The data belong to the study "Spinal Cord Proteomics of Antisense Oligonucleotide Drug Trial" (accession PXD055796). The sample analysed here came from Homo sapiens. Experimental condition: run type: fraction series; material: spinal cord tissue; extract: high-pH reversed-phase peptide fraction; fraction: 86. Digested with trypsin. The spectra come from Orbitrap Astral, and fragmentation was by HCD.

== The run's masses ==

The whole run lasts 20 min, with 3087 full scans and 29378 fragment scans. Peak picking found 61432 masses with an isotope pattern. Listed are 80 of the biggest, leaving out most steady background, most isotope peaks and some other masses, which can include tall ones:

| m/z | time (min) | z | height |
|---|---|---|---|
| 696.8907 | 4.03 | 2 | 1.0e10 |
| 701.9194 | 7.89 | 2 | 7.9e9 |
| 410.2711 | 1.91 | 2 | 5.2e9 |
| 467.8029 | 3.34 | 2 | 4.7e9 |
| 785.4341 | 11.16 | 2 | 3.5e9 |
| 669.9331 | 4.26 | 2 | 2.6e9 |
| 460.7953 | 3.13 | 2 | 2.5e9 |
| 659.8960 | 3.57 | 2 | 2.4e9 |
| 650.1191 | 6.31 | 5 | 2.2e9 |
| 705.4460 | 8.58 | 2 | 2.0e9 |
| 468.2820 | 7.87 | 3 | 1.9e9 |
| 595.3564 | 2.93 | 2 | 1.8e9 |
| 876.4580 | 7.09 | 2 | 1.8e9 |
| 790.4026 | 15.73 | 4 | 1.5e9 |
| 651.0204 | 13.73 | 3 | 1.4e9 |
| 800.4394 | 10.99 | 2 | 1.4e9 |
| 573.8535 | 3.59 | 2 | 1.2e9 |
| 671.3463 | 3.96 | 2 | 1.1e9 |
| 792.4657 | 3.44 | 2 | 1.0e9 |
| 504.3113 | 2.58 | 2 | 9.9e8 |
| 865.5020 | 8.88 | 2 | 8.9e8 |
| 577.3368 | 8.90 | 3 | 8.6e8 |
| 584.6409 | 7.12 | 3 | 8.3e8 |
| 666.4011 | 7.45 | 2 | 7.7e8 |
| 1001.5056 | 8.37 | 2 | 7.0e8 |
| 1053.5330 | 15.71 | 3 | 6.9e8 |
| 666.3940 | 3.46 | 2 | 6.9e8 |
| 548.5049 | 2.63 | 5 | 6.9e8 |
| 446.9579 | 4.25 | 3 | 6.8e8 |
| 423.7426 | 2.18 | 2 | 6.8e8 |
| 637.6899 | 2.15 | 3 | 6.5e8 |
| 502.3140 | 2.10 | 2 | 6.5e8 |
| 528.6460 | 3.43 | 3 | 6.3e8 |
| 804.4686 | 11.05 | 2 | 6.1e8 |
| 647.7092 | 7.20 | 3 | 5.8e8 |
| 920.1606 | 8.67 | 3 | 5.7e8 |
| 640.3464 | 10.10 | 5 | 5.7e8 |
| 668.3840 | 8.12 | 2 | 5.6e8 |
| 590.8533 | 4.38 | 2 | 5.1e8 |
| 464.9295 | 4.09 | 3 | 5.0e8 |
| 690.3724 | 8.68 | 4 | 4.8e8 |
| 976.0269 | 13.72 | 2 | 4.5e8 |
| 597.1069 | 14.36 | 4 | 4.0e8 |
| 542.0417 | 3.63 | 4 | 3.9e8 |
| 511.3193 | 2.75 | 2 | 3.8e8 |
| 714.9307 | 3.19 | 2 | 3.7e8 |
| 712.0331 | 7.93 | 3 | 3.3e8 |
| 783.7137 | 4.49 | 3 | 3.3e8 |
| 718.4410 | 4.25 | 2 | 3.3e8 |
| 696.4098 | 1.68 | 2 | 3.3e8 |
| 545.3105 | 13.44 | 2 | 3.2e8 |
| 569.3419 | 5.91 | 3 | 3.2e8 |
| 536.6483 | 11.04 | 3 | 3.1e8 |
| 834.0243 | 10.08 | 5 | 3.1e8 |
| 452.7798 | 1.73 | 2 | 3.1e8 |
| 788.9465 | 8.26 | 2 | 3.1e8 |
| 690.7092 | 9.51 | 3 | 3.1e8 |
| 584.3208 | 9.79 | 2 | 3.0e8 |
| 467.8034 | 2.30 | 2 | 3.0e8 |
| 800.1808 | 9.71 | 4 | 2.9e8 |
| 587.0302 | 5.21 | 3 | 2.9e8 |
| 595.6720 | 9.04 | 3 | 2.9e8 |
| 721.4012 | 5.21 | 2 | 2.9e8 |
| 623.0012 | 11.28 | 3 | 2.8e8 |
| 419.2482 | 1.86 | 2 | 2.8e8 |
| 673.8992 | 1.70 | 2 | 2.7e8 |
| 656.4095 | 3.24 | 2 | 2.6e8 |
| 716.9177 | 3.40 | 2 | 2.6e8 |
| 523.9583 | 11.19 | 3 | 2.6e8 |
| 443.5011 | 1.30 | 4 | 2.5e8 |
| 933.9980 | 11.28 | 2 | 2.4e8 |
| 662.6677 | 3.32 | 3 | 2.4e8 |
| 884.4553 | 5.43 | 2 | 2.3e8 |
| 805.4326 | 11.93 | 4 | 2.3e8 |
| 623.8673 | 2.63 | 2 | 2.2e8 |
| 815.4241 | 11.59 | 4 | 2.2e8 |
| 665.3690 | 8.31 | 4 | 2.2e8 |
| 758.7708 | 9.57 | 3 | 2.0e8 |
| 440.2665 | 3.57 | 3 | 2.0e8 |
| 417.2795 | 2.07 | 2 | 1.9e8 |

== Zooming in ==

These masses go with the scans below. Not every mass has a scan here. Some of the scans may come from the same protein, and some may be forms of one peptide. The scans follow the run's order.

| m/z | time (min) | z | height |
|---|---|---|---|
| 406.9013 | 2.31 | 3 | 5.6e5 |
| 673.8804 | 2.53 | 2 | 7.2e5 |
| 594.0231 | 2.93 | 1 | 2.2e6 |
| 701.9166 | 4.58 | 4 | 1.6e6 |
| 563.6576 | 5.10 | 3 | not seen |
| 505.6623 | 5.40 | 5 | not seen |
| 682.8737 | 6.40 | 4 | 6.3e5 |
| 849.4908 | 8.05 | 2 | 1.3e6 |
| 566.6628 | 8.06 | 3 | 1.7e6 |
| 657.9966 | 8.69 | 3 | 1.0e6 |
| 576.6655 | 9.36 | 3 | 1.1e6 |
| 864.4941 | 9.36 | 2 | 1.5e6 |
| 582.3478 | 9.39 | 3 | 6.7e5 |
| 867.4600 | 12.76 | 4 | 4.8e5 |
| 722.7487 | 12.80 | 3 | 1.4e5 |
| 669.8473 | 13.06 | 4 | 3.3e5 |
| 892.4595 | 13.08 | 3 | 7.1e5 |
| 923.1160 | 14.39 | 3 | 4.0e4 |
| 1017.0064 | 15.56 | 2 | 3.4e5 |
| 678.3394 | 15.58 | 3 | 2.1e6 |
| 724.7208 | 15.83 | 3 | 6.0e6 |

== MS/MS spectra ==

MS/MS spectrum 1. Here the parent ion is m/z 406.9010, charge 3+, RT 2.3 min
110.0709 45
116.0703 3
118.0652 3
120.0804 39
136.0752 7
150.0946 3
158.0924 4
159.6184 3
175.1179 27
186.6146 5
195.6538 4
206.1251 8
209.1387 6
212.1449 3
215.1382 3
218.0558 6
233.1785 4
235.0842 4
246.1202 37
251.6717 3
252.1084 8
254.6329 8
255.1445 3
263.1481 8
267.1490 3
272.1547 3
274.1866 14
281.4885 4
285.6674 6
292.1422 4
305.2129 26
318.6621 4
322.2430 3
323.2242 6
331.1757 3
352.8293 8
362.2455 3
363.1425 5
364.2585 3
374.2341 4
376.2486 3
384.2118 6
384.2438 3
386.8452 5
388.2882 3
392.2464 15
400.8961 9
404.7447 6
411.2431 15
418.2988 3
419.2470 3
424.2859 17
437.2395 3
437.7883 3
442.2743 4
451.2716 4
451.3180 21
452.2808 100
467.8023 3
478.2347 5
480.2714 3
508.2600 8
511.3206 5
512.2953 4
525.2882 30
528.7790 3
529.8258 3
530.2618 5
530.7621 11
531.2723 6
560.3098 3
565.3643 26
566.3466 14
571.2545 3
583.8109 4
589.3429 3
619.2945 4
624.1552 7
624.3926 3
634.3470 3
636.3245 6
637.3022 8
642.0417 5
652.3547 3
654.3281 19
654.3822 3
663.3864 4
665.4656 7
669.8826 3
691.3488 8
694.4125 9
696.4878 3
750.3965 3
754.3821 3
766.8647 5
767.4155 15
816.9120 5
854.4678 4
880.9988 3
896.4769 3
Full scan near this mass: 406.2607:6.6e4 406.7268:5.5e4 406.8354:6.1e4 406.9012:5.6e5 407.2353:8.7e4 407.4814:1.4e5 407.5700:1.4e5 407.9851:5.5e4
Identified fragments: {"175.1179": "y(1) +R", "274.1866": "y(2) +V", "411.2431": "y(3) +H", "206.1251": "y(3)++", "525.2882": "y(4) +N", "263.1481": "y(4)++", "654.3281": "y(5) +E", "767.4155": "y(6) +L", "384.2118": "y(6)++", "452.2808": "b(1) +[TMTpro]-F", "565.3643": "b(2) +L", "694.4125": "b(3) +E", "158.0924": "y(1)-NH3", "508.2600": "y(4)-NH3", "254.6329": "y(4)-NH3++", "636.3245": "y(5)-H2O", "637.3022": "y(5)-NH3", "318.6621": "y(5)-H2O++", "750.3965": "y(6)-NH3", "424.2859": "a(1)", "400.8961": "parent-H2O+++", "252.1084": "int NH", "110.0709": "imm. H", "120.0804": "imm. F", "305.2129": "tag ion"}
Candidate: [TMTpro]-FLENHVR
Estimated probability: 99%

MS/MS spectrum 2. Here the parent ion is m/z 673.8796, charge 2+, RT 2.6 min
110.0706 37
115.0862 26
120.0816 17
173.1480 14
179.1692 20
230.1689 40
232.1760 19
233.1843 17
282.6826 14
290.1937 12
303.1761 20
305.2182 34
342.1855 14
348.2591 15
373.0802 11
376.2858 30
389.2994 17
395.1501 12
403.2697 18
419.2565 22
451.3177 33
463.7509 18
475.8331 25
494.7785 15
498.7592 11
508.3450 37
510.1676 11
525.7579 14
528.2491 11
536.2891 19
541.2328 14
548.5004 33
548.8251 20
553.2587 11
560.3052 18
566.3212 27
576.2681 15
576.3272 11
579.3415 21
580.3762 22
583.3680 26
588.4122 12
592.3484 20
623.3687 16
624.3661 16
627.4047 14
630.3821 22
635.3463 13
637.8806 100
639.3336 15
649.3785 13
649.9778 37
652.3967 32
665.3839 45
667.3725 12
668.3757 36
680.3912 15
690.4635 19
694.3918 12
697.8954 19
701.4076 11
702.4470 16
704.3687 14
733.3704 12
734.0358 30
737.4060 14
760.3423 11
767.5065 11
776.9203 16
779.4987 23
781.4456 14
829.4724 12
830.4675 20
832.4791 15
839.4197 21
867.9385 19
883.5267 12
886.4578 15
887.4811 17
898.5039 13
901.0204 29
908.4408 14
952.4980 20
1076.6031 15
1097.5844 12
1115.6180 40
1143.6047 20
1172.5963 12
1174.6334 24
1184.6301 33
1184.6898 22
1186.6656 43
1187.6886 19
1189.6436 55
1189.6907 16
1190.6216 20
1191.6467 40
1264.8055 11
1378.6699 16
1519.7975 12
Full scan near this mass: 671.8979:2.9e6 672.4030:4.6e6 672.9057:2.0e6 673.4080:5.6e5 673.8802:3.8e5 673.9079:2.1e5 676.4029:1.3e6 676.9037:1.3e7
Identified fragments: {"451.3177": "y(1) +K[TMTpro]", "508.3450": "y(2) +G", "623.3687": "y(3) +D", "680.3912": "y(4) +G", "781.4456": "y(5) +T", "419.2565": "b(1) +[TMTpro]-N", "566.3212": "b(2) +F", "667.3725": "b(3) +T", "839.4197": "b(5) +GD", "120.0816": "imm. F"}
Candidate: [TMTpro]-NFTGDGK[TMTpro]
Estimated probability: 85%

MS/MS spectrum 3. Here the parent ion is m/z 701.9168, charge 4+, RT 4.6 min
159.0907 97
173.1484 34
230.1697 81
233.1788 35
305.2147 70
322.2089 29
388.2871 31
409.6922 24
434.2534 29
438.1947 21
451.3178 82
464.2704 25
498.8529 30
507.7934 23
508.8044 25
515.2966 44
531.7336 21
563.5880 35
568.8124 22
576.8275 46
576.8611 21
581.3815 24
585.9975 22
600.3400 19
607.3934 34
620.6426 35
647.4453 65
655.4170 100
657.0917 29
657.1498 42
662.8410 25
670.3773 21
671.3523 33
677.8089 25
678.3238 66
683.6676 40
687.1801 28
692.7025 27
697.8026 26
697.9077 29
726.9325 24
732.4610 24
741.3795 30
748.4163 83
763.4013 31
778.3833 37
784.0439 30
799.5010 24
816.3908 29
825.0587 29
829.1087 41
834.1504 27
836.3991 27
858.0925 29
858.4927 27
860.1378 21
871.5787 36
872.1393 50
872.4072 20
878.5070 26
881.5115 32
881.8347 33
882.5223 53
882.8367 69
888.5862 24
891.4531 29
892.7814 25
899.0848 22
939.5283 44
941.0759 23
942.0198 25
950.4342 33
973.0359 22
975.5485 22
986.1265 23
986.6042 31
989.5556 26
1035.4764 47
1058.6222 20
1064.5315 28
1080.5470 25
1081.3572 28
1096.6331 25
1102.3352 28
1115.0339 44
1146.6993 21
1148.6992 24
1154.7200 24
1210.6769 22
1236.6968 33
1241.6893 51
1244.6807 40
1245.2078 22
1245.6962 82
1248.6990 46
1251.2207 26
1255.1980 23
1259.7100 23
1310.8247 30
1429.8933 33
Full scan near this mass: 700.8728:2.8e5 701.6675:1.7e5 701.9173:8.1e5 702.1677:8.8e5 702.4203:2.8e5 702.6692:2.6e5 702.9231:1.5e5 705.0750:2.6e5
Identified fragments: {"451.3178": "y(1) +K[TMTpro]", "498.8529": "y(3)++ +LK[TMTpro]", "655.4170": "y(6)++ +PSE", "871.5787": "y(7)++ +K[TMTpro]", "581.3815": "y(7)+++", "657.0917": "y(9)+++ +NL", "434.2534": "b(1) +[TMTpro]-E", "678.3238": "b(3) +ED", "836.3991": "b(5) +SA", "950.4342": "b(6) +N", "748.4163": "b(8)++ +LK[TMTpro]", "305.2147": "tag ion"}
Candidate: [TMTpro]-EEDSANLK[TMTpro]PSELK[TMTpro]K[TMTpro]
Estimated probability: 99%

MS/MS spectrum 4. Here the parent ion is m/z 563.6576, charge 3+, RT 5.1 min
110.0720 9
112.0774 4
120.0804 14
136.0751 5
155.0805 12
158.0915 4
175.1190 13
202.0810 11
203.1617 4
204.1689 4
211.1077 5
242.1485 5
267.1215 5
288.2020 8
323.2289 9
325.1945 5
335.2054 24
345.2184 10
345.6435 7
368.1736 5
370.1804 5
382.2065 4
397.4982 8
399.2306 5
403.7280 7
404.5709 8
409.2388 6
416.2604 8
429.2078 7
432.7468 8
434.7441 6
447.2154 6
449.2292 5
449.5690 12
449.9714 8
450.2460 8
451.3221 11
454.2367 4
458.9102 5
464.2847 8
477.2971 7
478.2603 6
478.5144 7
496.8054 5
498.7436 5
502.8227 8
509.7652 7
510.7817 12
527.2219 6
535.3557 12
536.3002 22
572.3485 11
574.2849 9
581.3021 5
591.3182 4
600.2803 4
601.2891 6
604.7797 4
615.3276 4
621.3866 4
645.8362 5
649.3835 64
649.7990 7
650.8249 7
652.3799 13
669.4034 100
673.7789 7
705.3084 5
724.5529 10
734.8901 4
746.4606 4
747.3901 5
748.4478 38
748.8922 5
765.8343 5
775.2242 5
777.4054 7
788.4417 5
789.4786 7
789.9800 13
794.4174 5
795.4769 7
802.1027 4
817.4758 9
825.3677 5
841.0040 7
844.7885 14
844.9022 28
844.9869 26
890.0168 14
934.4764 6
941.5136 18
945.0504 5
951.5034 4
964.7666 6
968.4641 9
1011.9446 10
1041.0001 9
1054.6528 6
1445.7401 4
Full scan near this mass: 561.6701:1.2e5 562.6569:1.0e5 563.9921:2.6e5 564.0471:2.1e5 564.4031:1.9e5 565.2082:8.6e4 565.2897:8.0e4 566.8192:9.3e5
Identified fragments: {"175.1190": "y(1) +R", "288.2020": "y(2) +I", "416.2604": "y(3) +Q", "572.3485": "y(5) +GV", "669.4034": "y(6) +P", "335.2054": "y(6)++", "941.5136": "y(9) +SNA", "536.3002": "b(3) +[TMTpro]-SSG", "649.3835": "b(4) +L", "748.4478": "b(5) +V", "158.0915": "y(1)-NH3", "399.2306": "y(3)-NH3", "652.3799": "y(6)-NH3", "817.4758": "b(6)-H2O", "621.3866": "a(4)", "844.9869": "parent++", "382.2065": "int PGVQ"}
Candidate: [TMTpro]-SSGLVSNAPGVQIR
Estimated probability: 99%

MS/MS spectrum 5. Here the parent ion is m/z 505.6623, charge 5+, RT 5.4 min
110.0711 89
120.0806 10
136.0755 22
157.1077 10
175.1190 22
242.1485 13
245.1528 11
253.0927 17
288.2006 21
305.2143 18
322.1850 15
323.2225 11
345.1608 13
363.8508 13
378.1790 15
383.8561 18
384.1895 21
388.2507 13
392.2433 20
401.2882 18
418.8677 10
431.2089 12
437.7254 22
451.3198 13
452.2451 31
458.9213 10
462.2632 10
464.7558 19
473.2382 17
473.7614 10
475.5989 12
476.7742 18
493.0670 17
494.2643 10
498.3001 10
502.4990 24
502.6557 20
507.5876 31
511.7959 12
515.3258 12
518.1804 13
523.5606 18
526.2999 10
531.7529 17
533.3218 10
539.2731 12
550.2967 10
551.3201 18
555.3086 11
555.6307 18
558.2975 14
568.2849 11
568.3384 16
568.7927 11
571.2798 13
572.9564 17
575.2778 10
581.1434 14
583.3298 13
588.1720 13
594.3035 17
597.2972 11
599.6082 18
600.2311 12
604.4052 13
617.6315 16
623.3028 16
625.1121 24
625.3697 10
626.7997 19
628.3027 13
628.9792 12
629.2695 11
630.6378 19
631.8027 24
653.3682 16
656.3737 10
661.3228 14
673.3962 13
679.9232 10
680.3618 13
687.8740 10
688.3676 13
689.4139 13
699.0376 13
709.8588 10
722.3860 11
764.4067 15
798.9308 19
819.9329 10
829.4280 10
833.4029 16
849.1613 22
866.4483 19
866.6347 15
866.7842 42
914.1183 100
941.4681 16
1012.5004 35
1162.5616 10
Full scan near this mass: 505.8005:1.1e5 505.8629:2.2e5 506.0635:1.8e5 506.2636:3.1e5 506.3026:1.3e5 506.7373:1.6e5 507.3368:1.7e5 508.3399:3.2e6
Identified fragments: {"175.1190": "y(1) +R", "288.2006": "y(2) +I", "401.2882": "y(3) +I", "515.3258": "y(4) +N", "941.4681": "y(7) +EC[Carbamidomethyl]H", "1012.5004": "y(8) +A", "575.2778": "y(9)++ +H", "383.8561": "y(9)+++", "452.2451": "b(1) +[TMTpro]-M[Oxidation]", "551.3201": "b(2) +V", "437.7254": "b(5)++ +ADH", "494.2643": "b(6)++ +L", "558.2975": "b(7)++ +Q", "688.3676": "b(9)++ +FL", "157.1077": "y(1)-H2O", "498.3001": "y(4)-NH3", "623.3028": "y(10)-NH3++", "322.1850": "int LHA", "110.0711": "imm. H", "120.0806": "imm. F", "305.2143": "tag ion", "384.1895": "y(9)+++ iso1"}
Candidate: [TMTpro]-M[Oxidation]VADHLQFLHAEC[Carbamidomethyl]HNIIR
Estimated probability: 99%

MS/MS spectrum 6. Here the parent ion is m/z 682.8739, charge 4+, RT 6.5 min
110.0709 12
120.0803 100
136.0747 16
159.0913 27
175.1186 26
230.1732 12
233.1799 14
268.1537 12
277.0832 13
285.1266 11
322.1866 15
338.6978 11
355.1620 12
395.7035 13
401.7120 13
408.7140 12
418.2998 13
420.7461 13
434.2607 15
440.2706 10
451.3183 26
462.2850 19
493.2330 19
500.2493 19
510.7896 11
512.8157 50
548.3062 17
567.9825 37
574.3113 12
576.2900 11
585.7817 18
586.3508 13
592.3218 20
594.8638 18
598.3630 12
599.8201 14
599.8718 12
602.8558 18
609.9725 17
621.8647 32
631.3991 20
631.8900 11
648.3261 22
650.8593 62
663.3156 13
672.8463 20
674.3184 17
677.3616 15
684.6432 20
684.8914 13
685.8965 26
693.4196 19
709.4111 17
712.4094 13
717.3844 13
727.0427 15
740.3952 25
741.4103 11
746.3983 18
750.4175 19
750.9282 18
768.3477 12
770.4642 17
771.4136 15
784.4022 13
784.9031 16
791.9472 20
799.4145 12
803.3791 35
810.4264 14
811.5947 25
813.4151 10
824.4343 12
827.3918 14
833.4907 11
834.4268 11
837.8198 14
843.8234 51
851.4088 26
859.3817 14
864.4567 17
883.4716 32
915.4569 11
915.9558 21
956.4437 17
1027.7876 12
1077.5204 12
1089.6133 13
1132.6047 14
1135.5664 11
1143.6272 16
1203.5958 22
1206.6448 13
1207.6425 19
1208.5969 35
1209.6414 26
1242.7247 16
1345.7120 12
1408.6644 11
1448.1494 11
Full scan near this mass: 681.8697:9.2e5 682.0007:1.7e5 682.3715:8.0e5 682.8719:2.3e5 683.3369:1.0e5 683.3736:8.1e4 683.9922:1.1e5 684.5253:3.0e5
Identified fragments: {"451.3183": "y(1) +K[TMTpro]", "693.4196": "y(3) +QN", "512.8157": "b(4)++", "586.3508": "b(5)++ +F", "1242.7247": "b(6) +A", "621.8647": "b(6)++", "685.8965": "b(7)++ +Q", "750.4175": "b(8)++ +E", "338.6978": "y(3)-NH3++", "741.4103": "b(8)-H2O++", "120.0803": "imm. F"}
Candidate: [TMTpro]-K[TMTpro]AESFAQEM[Oxidation]FIEQNK[TMTpro]
Estimated probability: 98%

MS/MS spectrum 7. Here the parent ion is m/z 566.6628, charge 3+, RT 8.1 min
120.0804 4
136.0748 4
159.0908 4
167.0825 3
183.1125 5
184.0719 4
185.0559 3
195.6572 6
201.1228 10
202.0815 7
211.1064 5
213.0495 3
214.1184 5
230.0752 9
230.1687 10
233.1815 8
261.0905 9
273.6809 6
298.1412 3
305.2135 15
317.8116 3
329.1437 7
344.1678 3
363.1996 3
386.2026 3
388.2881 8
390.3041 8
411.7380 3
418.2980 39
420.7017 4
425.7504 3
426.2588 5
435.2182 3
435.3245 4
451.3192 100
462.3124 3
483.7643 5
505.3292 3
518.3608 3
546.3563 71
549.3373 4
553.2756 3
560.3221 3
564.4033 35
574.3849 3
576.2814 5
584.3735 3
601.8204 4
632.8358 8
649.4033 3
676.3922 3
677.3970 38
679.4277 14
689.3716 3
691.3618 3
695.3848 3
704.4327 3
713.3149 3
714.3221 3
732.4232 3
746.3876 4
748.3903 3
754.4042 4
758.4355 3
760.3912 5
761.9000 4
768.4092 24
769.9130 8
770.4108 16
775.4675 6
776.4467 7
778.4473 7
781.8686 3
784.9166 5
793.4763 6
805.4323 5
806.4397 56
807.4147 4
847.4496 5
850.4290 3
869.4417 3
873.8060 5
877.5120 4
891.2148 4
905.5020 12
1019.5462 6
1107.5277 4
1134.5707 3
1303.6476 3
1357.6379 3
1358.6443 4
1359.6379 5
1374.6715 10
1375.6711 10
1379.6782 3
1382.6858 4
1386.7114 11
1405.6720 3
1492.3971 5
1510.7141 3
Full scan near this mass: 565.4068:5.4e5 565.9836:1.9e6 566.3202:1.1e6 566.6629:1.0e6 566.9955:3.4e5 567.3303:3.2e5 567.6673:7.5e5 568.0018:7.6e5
Identified fragments: {"451.3192": "y(1) +K[TMTpro]", "564.4033": "y(2) +I", "679.4277": "y(3) +D", "793.4763": "y(4) +N", "418.2980": "b(1) +[TMTpro]-L", "546.3563": "b(2) +Q", "677.3970": "b(3) +M", "806.4397": "b(4) +E", "905.5020": "b(5) +V", "1019.5462": "b(6) +N", "1134.5707": "b(7) +D", "775.4675": "y(4)-H2O", "776.4467": "y(4)-NH3", "390.3041": "a(1)", "518.3608": "a(2)", "649.4033": "a(3)", "778.4473": "a(4)", "877.5120": "a(5)", "202.0815": "int ND-CO", "214.1184": "int VN", "230.0752": "int ND", "261.0905": "int ME", "329.1437": "int VND", "305.2135": "tag ion"}
Candidate: [TMTpro]-LQMEVNDIK[TMTpro]
Estimated probability: 99%

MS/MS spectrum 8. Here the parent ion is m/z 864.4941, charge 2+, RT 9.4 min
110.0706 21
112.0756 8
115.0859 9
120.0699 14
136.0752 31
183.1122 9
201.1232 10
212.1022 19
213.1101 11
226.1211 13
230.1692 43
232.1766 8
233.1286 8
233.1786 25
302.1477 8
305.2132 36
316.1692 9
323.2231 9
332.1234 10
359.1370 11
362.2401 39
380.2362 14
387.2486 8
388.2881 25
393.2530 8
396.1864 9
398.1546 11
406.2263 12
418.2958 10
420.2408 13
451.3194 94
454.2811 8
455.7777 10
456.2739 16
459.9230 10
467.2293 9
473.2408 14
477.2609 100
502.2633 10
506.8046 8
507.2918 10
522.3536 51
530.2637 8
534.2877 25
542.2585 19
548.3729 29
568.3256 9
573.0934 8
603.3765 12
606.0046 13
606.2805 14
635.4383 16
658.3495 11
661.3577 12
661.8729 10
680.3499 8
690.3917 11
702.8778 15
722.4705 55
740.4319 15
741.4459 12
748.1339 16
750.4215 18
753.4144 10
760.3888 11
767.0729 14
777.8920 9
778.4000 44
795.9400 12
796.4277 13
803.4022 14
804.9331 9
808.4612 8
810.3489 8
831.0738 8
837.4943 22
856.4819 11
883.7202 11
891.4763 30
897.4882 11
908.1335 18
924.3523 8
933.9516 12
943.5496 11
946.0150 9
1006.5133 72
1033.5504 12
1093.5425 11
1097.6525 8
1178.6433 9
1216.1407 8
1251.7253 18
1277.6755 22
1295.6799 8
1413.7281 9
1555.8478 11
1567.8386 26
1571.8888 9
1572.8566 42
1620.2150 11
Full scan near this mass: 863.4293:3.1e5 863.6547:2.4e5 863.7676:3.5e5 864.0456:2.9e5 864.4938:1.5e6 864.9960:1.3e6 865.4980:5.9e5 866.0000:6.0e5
Identified fragments: {"451.3194": "y(1) +K[TMTpro]", "522.3536": "y(2) +A", "635.4383": "y(3) +L", "722.4705": "y(4) +S", "837.4943": "y(5) +D", "1097.6525": "y(7) +FL", "1251.7253": "y(9) +GP", "362.2401": "b(1) +[TMTpro]-G", "477.2609": "b(2) +D", "534.2877": "b(3) +G", "778.4000": "b(5) +PF", "891.4763": "b(6) +L", "1006.5133": "b(7) +D", "1093.5425": "b(8) +S", "1277.6755": "b(10) +LA", "760.3888": "b(5)-H2O", "302.1477": "int GPF", "473.2408": "int PFLD", "305.2132": "tag ion"}
Candidate: [TMTpro]-GDGPFLDSLAK[TMTpro]
Estimated probability: 99%

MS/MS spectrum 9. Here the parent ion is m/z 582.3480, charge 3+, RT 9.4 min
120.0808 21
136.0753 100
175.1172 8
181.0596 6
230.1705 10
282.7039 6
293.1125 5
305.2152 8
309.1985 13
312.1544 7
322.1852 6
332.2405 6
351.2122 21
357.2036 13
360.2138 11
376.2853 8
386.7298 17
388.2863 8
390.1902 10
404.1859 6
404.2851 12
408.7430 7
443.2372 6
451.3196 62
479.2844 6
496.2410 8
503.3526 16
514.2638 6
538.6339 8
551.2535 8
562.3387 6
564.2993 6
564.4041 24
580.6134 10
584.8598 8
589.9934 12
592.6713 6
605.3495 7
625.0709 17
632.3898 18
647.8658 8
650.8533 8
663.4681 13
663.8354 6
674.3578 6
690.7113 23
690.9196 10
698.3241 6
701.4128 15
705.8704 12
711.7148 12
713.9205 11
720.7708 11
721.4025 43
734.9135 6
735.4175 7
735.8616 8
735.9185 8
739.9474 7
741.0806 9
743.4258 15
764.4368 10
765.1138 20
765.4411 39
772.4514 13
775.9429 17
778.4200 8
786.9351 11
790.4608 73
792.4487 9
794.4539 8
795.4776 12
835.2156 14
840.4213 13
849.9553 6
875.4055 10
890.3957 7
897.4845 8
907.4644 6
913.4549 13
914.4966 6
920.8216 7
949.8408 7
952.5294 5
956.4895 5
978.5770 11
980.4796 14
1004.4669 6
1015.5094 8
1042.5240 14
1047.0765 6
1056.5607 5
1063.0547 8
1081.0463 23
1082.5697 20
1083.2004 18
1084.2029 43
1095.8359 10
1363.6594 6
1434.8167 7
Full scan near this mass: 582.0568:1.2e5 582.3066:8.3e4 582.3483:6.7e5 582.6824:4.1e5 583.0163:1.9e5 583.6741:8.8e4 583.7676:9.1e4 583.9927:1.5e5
Identified fragments: {"451.3196": "y(1) +K[TMTpro]", "564.4041": "y(2) +I", "282.7039": "y(2)++", "663.4681": "y(3) +V", "332.2405": "y(3)++", "404.2851": "b(1) +[TMTpro]-V", "503.3526": "b(2) +V", "632.3898": "b(3) +E", "790.4608": "b(5) +SA", "1082.5697": "b(7) +YE", "701.4128": "b(4)-H2O", "772.4514": "b(5)-H2O", "376.2853": "a(1)", "136.0753": "imm. Y", "305.2152": "tag ion"}
Candidate: [TMTpro]-VVESAYEVIK[TMTpro]
Estimated probability: 99%

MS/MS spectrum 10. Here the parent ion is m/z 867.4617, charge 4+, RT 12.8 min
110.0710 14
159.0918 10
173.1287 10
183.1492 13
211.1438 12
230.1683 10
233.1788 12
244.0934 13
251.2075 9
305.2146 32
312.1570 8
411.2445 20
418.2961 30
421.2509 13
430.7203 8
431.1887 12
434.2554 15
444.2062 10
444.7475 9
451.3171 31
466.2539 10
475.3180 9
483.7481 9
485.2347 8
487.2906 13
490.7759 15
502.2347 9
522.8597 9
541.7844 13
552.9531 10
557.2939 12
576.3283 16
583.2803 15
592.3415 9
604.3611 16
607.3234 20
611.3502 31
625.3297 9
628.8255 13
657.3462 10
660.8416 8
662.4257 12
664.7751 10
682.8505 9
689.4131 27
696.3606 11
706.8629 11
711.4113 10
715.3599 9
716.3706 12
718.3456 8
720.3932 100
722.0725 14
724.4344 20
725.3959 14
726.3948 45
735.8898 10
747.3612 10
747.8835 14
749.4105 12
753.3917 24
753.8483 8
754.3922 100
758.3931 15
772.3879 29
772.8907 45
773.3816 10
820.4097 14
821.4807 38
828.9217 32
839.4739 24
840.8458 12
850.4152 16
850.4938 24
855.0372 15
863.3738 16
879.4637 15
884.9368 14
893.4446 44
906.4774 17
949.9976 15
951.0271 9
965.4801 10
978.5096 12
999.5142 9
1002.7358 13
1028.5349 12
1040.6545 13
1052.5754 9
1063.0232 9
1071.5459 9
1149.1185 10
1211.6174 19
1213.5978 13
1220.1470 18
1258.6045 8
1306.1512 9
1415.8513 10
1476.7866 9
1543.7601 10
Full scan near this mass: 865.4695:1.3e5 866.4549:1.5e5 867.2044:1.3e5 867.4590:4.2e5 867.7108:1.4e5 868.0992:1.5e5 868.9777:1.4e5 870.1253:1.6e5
Identified fragments: {"451.3171": "y(1) +K[TMTpro]", "611.3502": "y(2) +C[Carbamidomethyl]", "724.4344": "y(3) +L", "821.4807": "y(4) +P", "411.2445": "y(4)++", "1211.6174": "y(7) +ENF", "434.2554": "b(1) +[TMTpro]-E", "576.3283": "b(3) +AA", "689.4131": "b(4) +L", "557.2939": "b(8)++", "715.3599": "b(11)++ +TSQ", "1543.7601": "b(12) +N", "772.3879": "b(12)++", "828.9217": "b(13)++ +I", "893.4446": "b(14)++ +E", "949.9976": "b(15)++ +L", "978.5096": "b(16)++ +G", "1071.5459": "b(18)++ +VS", "490.7759": "b(7)-H2O++", "820.4097": "b(13)-NH3++", "884.9368": "b(14)-NH3++", "1063.0232": "b(18)-NH3++", "431.1887": "int TSQN", "444.2062": "int SLEN", "485.2347": "int QNIE", "110.0710": "imm. H", "305.2146": "tag ion", "772.8907": "b(12)++ iso1"}
Candidate: [TMTpro]-EAALHTADTSQNIELGVSLENFPLC[Carbamidomethyl]K[TMTpro] as its M+1 isotope
Estimated probability: 99%

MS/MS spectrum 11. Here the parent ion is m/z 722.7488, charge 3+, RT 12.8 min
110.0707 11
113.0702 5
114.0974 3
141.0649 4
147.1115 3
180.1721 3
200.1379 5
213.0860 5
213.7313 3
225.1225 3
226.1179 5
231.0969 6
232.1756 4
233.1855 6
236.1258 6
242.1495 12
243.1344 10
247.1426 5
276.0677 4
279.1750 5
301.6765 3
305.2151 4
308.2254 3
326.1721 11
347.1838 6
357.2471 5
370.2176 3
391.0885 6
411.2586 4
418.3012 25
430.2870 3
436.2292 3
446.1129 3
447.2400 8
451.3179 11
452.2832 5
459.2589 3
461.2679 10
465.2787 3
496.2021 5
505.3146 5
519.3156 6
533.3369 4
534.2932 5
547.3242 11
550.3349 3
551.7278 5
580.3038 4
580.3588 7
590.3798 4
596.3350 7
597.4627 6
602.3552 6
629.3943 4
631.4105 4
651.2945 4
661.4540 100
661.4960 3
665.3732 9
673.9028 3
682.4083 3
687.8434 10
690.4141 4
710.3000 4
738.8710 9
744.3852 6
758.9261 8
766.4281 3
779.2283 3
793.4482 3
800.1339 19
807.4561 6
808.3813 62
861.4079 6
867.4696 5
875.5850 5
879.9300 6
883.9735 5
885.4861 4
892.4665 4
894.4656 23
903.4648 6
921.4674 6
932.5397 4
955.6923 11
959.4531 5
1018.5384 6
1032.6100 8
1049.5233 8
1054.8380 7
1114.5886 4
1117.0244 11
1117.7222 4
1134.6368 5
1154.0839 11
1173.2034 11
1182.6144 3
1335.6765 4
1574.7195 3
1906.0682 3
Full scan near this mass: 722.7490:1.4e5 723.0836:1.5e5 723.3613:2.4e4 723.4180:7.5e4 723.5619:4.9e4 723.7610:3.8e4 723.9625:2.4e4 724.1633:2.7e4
Identified fragments: {"451.3179": "y(1) +K[TMTpro]", "661.4540": "y(3) +PL", "875.5850": "y(5) +TI", "1117.7222": "y(7) +LE", "418.3012": "b(1) +[TMTpro]-I", "808.3813": "b(4) +DC[Carbamidomethyl]D", "921.4674": "b(5) +I", "1049.5233": "b(6) +Q", "903.4648": "b(5)-H2O", "391.0885": "int DC[Carbamidomethyl]D", "305.2151": "tag ion"}
Candidate: [TMTpro]-IDC[Carbamidomethyl]DIQLETIPLK[TMTpro]
Estimated probability: 99%

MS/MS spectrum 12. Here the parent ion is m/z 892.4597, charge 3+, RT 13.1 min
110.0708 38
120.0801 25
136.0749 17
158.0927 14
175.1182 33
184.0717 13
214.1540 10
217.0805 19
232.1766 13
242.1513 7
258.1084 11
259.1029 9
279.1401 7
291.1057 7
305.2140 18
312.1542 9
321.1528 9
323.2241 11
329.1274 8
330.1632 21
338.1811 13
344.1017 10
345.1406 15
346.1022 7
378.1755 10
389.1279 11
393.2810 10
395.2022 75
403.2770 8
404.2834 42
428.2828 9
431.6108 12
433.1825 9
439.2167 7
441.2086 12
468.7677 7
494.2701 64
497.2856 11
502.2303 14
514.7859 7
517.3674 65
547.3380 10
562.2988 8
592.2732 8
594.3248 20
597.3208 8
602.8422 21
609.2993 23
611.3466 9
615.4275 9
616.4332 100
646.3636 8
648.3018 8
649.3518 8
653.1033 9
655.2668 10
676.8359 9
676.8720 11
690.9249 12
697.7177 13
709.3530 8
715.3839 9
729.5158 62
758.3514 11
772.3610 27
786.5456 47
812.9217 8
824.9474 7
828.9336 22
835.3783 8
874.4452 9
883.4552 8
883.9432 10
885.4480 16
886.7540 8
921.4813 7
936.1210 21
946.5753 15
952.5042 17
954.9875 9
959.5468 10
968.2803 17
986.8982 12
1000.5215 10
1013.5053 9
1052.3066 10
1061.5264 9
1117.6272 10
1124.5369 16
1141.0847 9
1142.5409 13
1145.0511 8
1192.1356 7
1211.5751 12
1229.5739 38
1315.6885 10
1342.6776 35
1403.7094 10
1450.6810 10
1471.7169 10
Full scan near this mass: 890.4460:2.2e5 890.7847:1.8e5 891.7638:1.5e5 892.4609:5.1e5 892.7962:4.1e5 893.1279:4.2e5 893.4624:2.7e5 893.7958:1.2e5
Identified fragments: {"175.1182": "y(1) +R", "338.1811": "y(2) +Y", "395.2022": "y(3) +G", "494.2701": "y(4) +V", "609.2993": "y(5) +D", "772.3610": "y(6) +Y", "885.4480": "y(7) +L", "1013.5053": "y(8) +Q", "1142.5409": "y(9) +E", "1229.5739": "y(10) +S", "1342.6776": "y(11) +L", "1471.7169": "y(12) +E", "404.2834": "b(1) +[TMTpro]-V", "517.3674": "b(2) +L", "616.4332": "b(3) +V", "729.5158": "b(4) +I", "786.5456": "b(5) +G", "946.5753": "b(6) +C[Carbamidomethyl]", "1117.6272": "b(8) +GN", "158.0927": "y(1)-NH3", "321.1528": "y(2)-NH3", "378.1755": "y(3)-NH3", "592.2732": "y(5)-NH3", "1124.5369": "y(9)-H2O", "1211.5751": "y(10)-H2O", "1315.6885": "b(10)-H2O", "214.1540": "int QL-CO", "217.0805": "int SE", "242.1513": "int QL", "258.1084": "int EQ", "259.1029": "int GNS", "312.1542": "int SEL-H2O", "330.1632": "int SEL", "345.1406": "int SEQ", "136.0749": "imm. Y", "305.2140": "tag ion"}
Candidate: [TMTpro]-VLVIGC[Carbamidomethyl]GNSELSEQLYDVGYR
Estimated probability: 99%

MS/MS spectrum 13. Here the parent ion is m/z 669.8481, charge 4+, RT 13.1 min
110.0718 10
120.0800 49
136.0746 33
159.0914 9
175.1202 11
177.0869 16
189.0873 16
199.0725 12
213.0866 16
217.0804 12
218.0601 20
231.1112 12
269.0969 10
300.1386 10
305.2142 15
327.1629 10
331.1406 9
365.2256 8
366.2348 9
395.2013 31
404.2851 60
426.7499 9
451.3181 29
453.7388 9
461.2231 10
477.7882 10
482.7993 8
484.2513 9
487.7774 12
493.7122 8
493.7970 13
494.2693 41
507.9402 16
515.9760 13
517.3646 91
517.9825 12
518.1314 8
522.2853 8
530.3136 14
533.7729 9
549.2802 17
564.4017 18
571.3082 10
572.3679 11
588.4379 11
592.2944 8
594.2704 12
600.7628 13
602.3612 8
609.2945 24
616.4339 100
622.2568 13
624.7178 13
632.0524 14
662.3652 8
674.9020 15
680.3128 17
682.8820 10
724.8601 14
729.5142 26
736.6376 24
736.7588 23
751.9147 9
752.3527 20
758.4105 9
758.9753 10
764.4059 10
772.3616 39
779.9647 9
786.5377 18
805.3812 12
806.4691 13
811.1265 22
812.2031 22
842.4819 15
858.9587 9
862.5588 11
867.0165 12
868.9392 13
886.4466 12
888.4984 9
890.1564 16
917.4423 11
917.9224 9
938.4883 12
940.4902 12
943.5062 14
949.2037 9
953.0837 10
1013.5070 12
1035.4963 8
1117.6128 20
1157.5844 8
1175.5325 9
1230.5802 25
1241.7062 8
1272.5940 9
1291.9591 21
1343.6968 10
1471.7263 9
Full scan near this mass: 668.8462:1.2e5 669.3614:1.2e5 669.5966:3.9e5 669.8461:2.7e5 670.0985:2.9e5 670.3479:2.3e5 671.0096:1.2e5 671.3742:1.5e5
Identified fragments: {"175.1202": "y(1) +R", "395.2013": "y(3) +GY", "494.2693": "y(4) +V", "609.2945": "y(5) +D", "772.3616": "y(6) +Y", "1013.5070": "y(8) +QL", "1471.7263": "y(12)", "404.2851": "b(1) +[TMTpro]-V", "517.3646": "b(2) +L", "616.4339": "b(3) +V", "729.5142": "b(4) +I", "786.5377": "b(5) +G", "588.4379": "a(3)", "331.1406": "int IGC[Carbamidomethyl]", "136.0746": "imm. Y", "305.2142": "tag ion"}
Candidate: [TMTpro]-VLVIGC[Carbamidomethyl]GNSELSEQLYDVGYR as its M+1 isotope
Estimated probability: 99%

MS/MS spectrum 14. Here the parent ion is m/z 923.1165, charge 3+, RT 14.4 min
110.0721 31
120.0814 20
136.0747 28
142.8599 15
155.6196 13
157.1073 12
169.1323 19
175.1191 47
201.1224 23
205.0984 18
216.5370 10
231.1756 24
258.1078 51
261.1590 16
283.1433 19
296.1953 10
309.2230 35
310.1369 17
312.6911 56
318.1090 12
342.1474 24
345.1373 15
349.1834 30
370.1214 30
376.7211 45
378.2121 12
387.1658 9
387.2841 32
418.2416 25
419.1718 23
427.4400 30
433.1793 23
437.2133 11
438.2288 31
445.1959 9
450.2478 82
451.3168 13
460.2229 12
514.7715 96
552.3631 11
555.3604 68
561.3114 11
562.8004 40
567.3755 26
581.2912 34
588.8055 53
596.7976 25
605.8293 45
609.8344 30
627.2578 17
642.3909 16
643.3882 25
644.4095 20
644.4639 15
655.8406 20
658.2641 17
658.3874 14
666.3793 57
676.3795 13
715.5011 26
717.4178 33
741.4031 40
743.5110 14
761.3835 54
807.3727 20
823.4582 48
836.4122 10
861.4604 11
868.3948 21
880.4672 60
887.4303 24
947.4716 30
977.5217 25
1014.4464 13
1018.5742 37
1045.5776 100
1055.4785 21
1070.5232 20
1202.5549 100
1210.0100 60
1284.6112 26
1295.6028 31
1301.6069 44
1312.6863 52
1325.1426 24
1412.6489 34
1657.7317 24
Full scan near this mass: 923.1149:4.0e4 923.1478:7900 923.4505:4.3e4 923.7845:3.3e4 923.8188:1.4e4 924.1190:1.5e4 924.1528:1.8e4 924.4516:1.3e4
Identified fragments: {"175.1191": "y(1) +R", "437.2133": "y(3) +FD", "1055.4785": "y(9)", "1202.5549": "y(10) +F", "1301.6069": "y(11) +V", "555.3604": "b(2) +[TMTpro]-HL", "642.3909": "b(3) +S", "450.2478": "b(5)++ +QE", "514.7715": "b(6)++ +E", "157.1073": "y(1)-H2O", "1284.6112": "y(11)-NH3", "1412.6489": "y(12)-NH3", "312.6911": "b(3)-H2O++", "376.7211": "b(4)-H2O++", "110.0721": "imm. H", "120.0814": "imm. F", "136.0747": "imm. Y"}
Candidate: [TMTpro]-HLSQEEFYQVFGMTISEFDR
Estimated probability: 90%

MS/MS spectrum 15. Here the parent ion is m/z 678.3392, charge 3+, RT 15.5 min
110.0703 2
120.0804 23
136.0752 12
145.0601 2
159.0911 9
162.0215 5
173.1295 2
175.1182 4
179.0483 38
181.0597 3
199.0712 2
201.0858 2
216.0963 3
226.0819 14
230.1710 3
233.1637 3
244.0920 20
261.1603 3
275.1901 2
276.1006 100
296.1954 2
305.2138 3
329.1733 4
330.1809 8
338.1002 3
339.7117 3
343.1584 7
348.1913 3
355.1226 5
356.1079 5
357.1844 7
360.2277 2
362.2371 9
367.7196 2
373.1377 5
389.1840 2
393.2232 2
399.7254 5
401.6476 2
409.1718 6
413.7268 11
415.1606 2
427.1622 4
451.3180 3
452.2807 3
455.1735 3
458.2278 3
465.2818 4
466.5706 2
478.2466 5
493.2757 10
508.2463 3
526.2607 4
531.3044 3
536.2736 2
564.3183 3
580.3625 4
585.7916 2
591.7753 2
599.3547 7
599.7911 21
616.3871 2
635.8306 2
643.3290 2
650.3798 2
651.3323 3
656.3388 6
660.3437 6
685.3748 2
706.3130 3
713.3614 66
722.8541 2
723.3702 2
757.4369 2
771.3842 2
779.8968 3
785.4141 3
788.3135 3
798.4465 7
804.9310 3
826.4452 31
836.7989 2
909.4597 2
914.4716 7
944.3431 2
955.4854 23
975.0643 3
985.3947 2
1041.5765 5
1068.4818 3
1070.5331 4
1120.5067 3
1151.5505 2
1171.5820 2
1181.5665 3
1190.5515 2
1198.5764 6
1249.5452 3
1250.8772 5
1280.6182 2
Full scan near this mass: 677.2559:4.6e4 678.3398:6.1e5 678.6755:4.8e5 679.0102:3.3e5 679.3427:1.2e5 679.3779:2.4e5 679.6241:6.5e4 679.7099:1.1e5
Identified fragments: {"179.0483": "y(1) +C[Carbamidomethyl]", "276.1006": "y(2) +P", "389.1840": "y(3) +L", "362.2371": "b(1) +[TMTpro]-G", "493.2757": "b(2) +M", "656.3388": "b(3) +Y", "713.3614": "b(4) +G", "826.4452": "b(5) +I", "955.4854": "b(6) +E", "1198.5764": "b(8) +NE", "1280.6182": "b(9)-NH3", "465.2818": "a(2)", "798.4465": "a(5)", "216.0963": "int EN-CO", "226.0819": "int EN-H2O", "233.1637": "int FL-CO", "244.0920": "int EN", "261.1603": "int FL", "330.1809": "int FLS-H2O", "343.1584": "int NEV", "348.1913": "int FLS", "355.1226": "int ENE-H2O", "360.2277": "int VFL", "373.1377": "int ENE", "120.0804": "imm. F", "136.0752": "imm. Y", "305.2138": "tag ion"}
Candidate: [TMTpro]-GMYGIENEVFLSLPC[Carbamidomethyl]
Estimated probability: 99%

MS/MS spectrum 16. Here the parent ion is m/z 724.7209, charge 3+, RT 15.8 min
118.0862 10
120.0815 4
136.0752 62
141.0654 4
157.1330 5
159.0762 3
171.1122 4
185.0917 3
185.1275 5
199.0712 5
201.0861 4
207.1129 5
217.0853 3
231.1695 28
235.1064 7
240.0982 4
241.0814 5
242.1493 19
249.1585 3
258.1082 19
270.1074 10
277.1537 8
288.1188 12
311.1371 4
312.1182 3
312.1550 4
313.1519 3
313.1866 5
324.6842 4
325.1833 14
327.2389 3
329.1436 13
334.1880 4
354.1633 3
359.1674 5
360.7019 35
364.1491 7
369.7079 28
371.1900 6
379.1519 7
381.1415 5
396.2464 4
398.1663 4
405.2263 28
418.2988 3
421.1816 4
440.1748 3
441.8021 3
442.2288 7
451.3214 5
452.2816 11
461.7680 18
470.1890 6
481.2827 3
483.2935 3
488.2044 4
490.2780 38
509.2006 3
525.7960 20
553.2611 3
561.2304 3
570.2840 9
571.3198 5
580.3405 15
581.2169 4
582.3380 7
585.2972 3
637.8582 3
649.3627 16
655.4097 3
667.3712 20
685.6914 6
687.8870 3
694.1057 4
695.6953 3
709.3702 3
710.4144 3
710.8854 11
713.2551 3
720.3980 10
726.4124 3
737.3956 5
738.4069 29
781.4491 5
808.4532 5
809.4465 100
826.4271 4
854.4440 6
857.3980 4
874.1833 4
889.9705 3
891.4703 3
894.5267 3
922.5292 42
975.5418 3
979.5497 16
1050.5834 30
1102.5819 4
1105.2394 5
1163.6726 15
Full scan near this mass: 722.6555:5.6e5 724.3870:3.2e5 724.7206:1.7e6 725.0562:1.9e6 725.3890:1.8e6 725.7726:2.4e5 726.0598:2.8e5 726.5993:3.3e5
Identified fragments: {"118.0862": "y(1) +V", "231.1695": "y(2) +L", "452.2816": "b(1) +[TMTpro]-F", "580.3405": "b(2) +Q", "667.3712": "b(3) +S", "738.4069": "b(4) +A", "809.4465": "b(5) +A", "922.5292": "b(6) +I", "979.5497": "b(7) +G", "1050.5834": "b(8) +A", "1163.6726": "b(9) +L", "649.3627": "b(3)-H2O", "720.3980": "b(4)-H2O", "710.4144": "a(4)", "781.4491": "a(5)", "141.0654": "int SA-H2O", "157.1330": "int AI-CO", "159.0762": "int SA", "171.1122": "int IG", "185.1275": "int AI", "201.0861": "int EA", "207.1129": "int AY-CO", "235.1064": "int AY", "240.0982": "int QE-H2O", "242.1493": "int LQ", "249.1585": "int YL-CO", "258.1082": "int QE", "270.1074": "int EAS-H2O", "277.1537": "int YL", "288.1188": "int EAS", "313.1866": "int ALQ", "329.1436": "int QEA", "364.1491": "int EAY", "371.1900": "int LQE", "442.2288": "int ALQE", "120.0815": "imm. F", "136.0752": "imm. Y"}
Candidate: [TMTpro]-FQSAAIGALQEASEAYLV
Estimated probability: 99%

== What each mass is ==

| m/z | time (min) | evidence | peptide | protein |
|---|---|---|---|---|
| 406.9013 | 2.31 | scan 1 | [TMTpro]-FLENHVR | CUL2 |
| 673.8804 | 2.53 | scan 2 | [TMTpro]-NFTGDGK[TMTpro] | ARPIN |
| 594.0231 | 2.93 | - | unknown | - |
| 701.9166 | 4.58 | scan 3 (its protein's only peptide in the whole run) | [TMTpro]-EEDSANLK[TMTpro]PSELK[TMTpro]K[TMTpro] | CD2AP (rests on one peptide) |
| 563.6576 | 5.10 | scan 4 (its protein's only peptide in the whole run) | [TMTpro]-SSGLVSNAPGVQIR | LCAT (rests on one peptide) |
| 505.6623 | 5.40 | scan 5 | [TMTpro]-M[Oxidation]VADHLQFLHAEC[Carbamidomethyl]HNIIR | CUL2 |
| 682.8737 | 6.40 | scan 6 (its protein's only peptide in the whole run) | [TMTpro]-K[TMTpro]AESFAQEM[Oxidation]FIEQNK[TMTpro] | SHTN1 (rests on one peptide) |
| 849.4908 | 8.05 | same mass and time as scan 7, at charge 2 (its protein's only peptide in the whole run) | [TMTpro]-LQMEVNDIK[TMTpro] | SH3KBP1 (rests on one peptide) |
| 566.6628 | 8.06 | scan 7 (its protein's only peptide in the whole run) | [TMTpro]-LQMEVNDIK[TMTpro] | SH3KBP1 (rests on one peptide) |
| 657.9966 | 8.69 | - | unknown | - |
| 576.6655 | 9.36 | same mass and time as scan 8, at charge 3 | [TMTpro]-GDGPFLDSLAK[TMTpro] | ARPIN |
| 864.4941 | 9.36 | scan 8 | [TMTpro]-GDGPFLDSLAK[TMTpro] | ARPIN |
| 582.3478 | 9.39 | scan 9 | [TMTpro]-VVESAYEVIK[TMTpro] | LDHB (or a close relative) |
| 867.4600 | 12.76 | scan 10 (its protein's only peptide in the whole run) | [TMTpro]-EAALHTADTSQNIELGVSLENFPLC[Carbamidomethyl]K[TMTpro] as its M+1 isotope | VPS13D (rests on one peptide) |
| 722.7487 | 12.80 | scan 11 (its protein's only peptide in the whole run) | [TMTpro]-IDC[Carbamidomethyl]DIQLETIPLK[TMTpro] | VPS13D (rests on one peptide) |
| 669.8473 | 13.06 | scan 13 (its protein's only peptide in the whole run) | [TMTpro]-VLVIGC[Carbamidomethyl]GNSELSEQLYDVGYR as its M+1 isotope | METTL13 (rests on one peptide) |
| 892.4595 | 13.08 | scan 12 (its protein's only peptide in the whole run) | [TMTpro]-VLVIGC[Carbamidomethyl]GNSELSEQLYDVGYR | METTL13 (rests on one peptide) |
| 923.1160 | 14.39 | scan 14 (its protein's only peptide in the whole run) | [TMTpro]-HLSQEEFYQVFGMTISEFDR | ABLIM3 (rests on one peptide) |
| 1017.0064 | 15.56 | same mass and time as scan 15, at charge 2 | [TMTpro]-GMYGIENEVFLSLPC[Carbamidomethyl] | LDHB |
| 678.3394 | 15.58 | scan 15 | [TMTpro]-GMYGIENEVFLSLPC[Carbamidomethyl] | LDHB |
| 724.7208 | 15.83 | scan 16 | [TMTpro]-FQSAAIGALQEASEAYLV | H3-3A (or a close relative) |

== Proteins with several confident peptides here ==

- Scans 1 and 5: 2 peptides of Cullin-2 (CUL2, Q13617). These scans cover residues 64-70 and 270-287 of its 745 residues.
- Scans 2 and 8: 2 peptides of Arpin (ARPIN, Q7Z6K5). These scans cover residues 164-174 and 184-190 of its 226 residues.
- Scans 9 and 15: 2 peptides of L-lactate dehydrogenase B chain (LDHB, P07195). These scans cover residues 235-244 and 280-294 of its 334 residues. 1 of the peptides could also come from a close relative.
- Scans 10 and 11: 2 peptides of Intermembrane lipid transfer protein VPS13D (VPS13D, Q5THJ4). These scans cover residues 265-277 and 3212-3237 of its 4388 residues.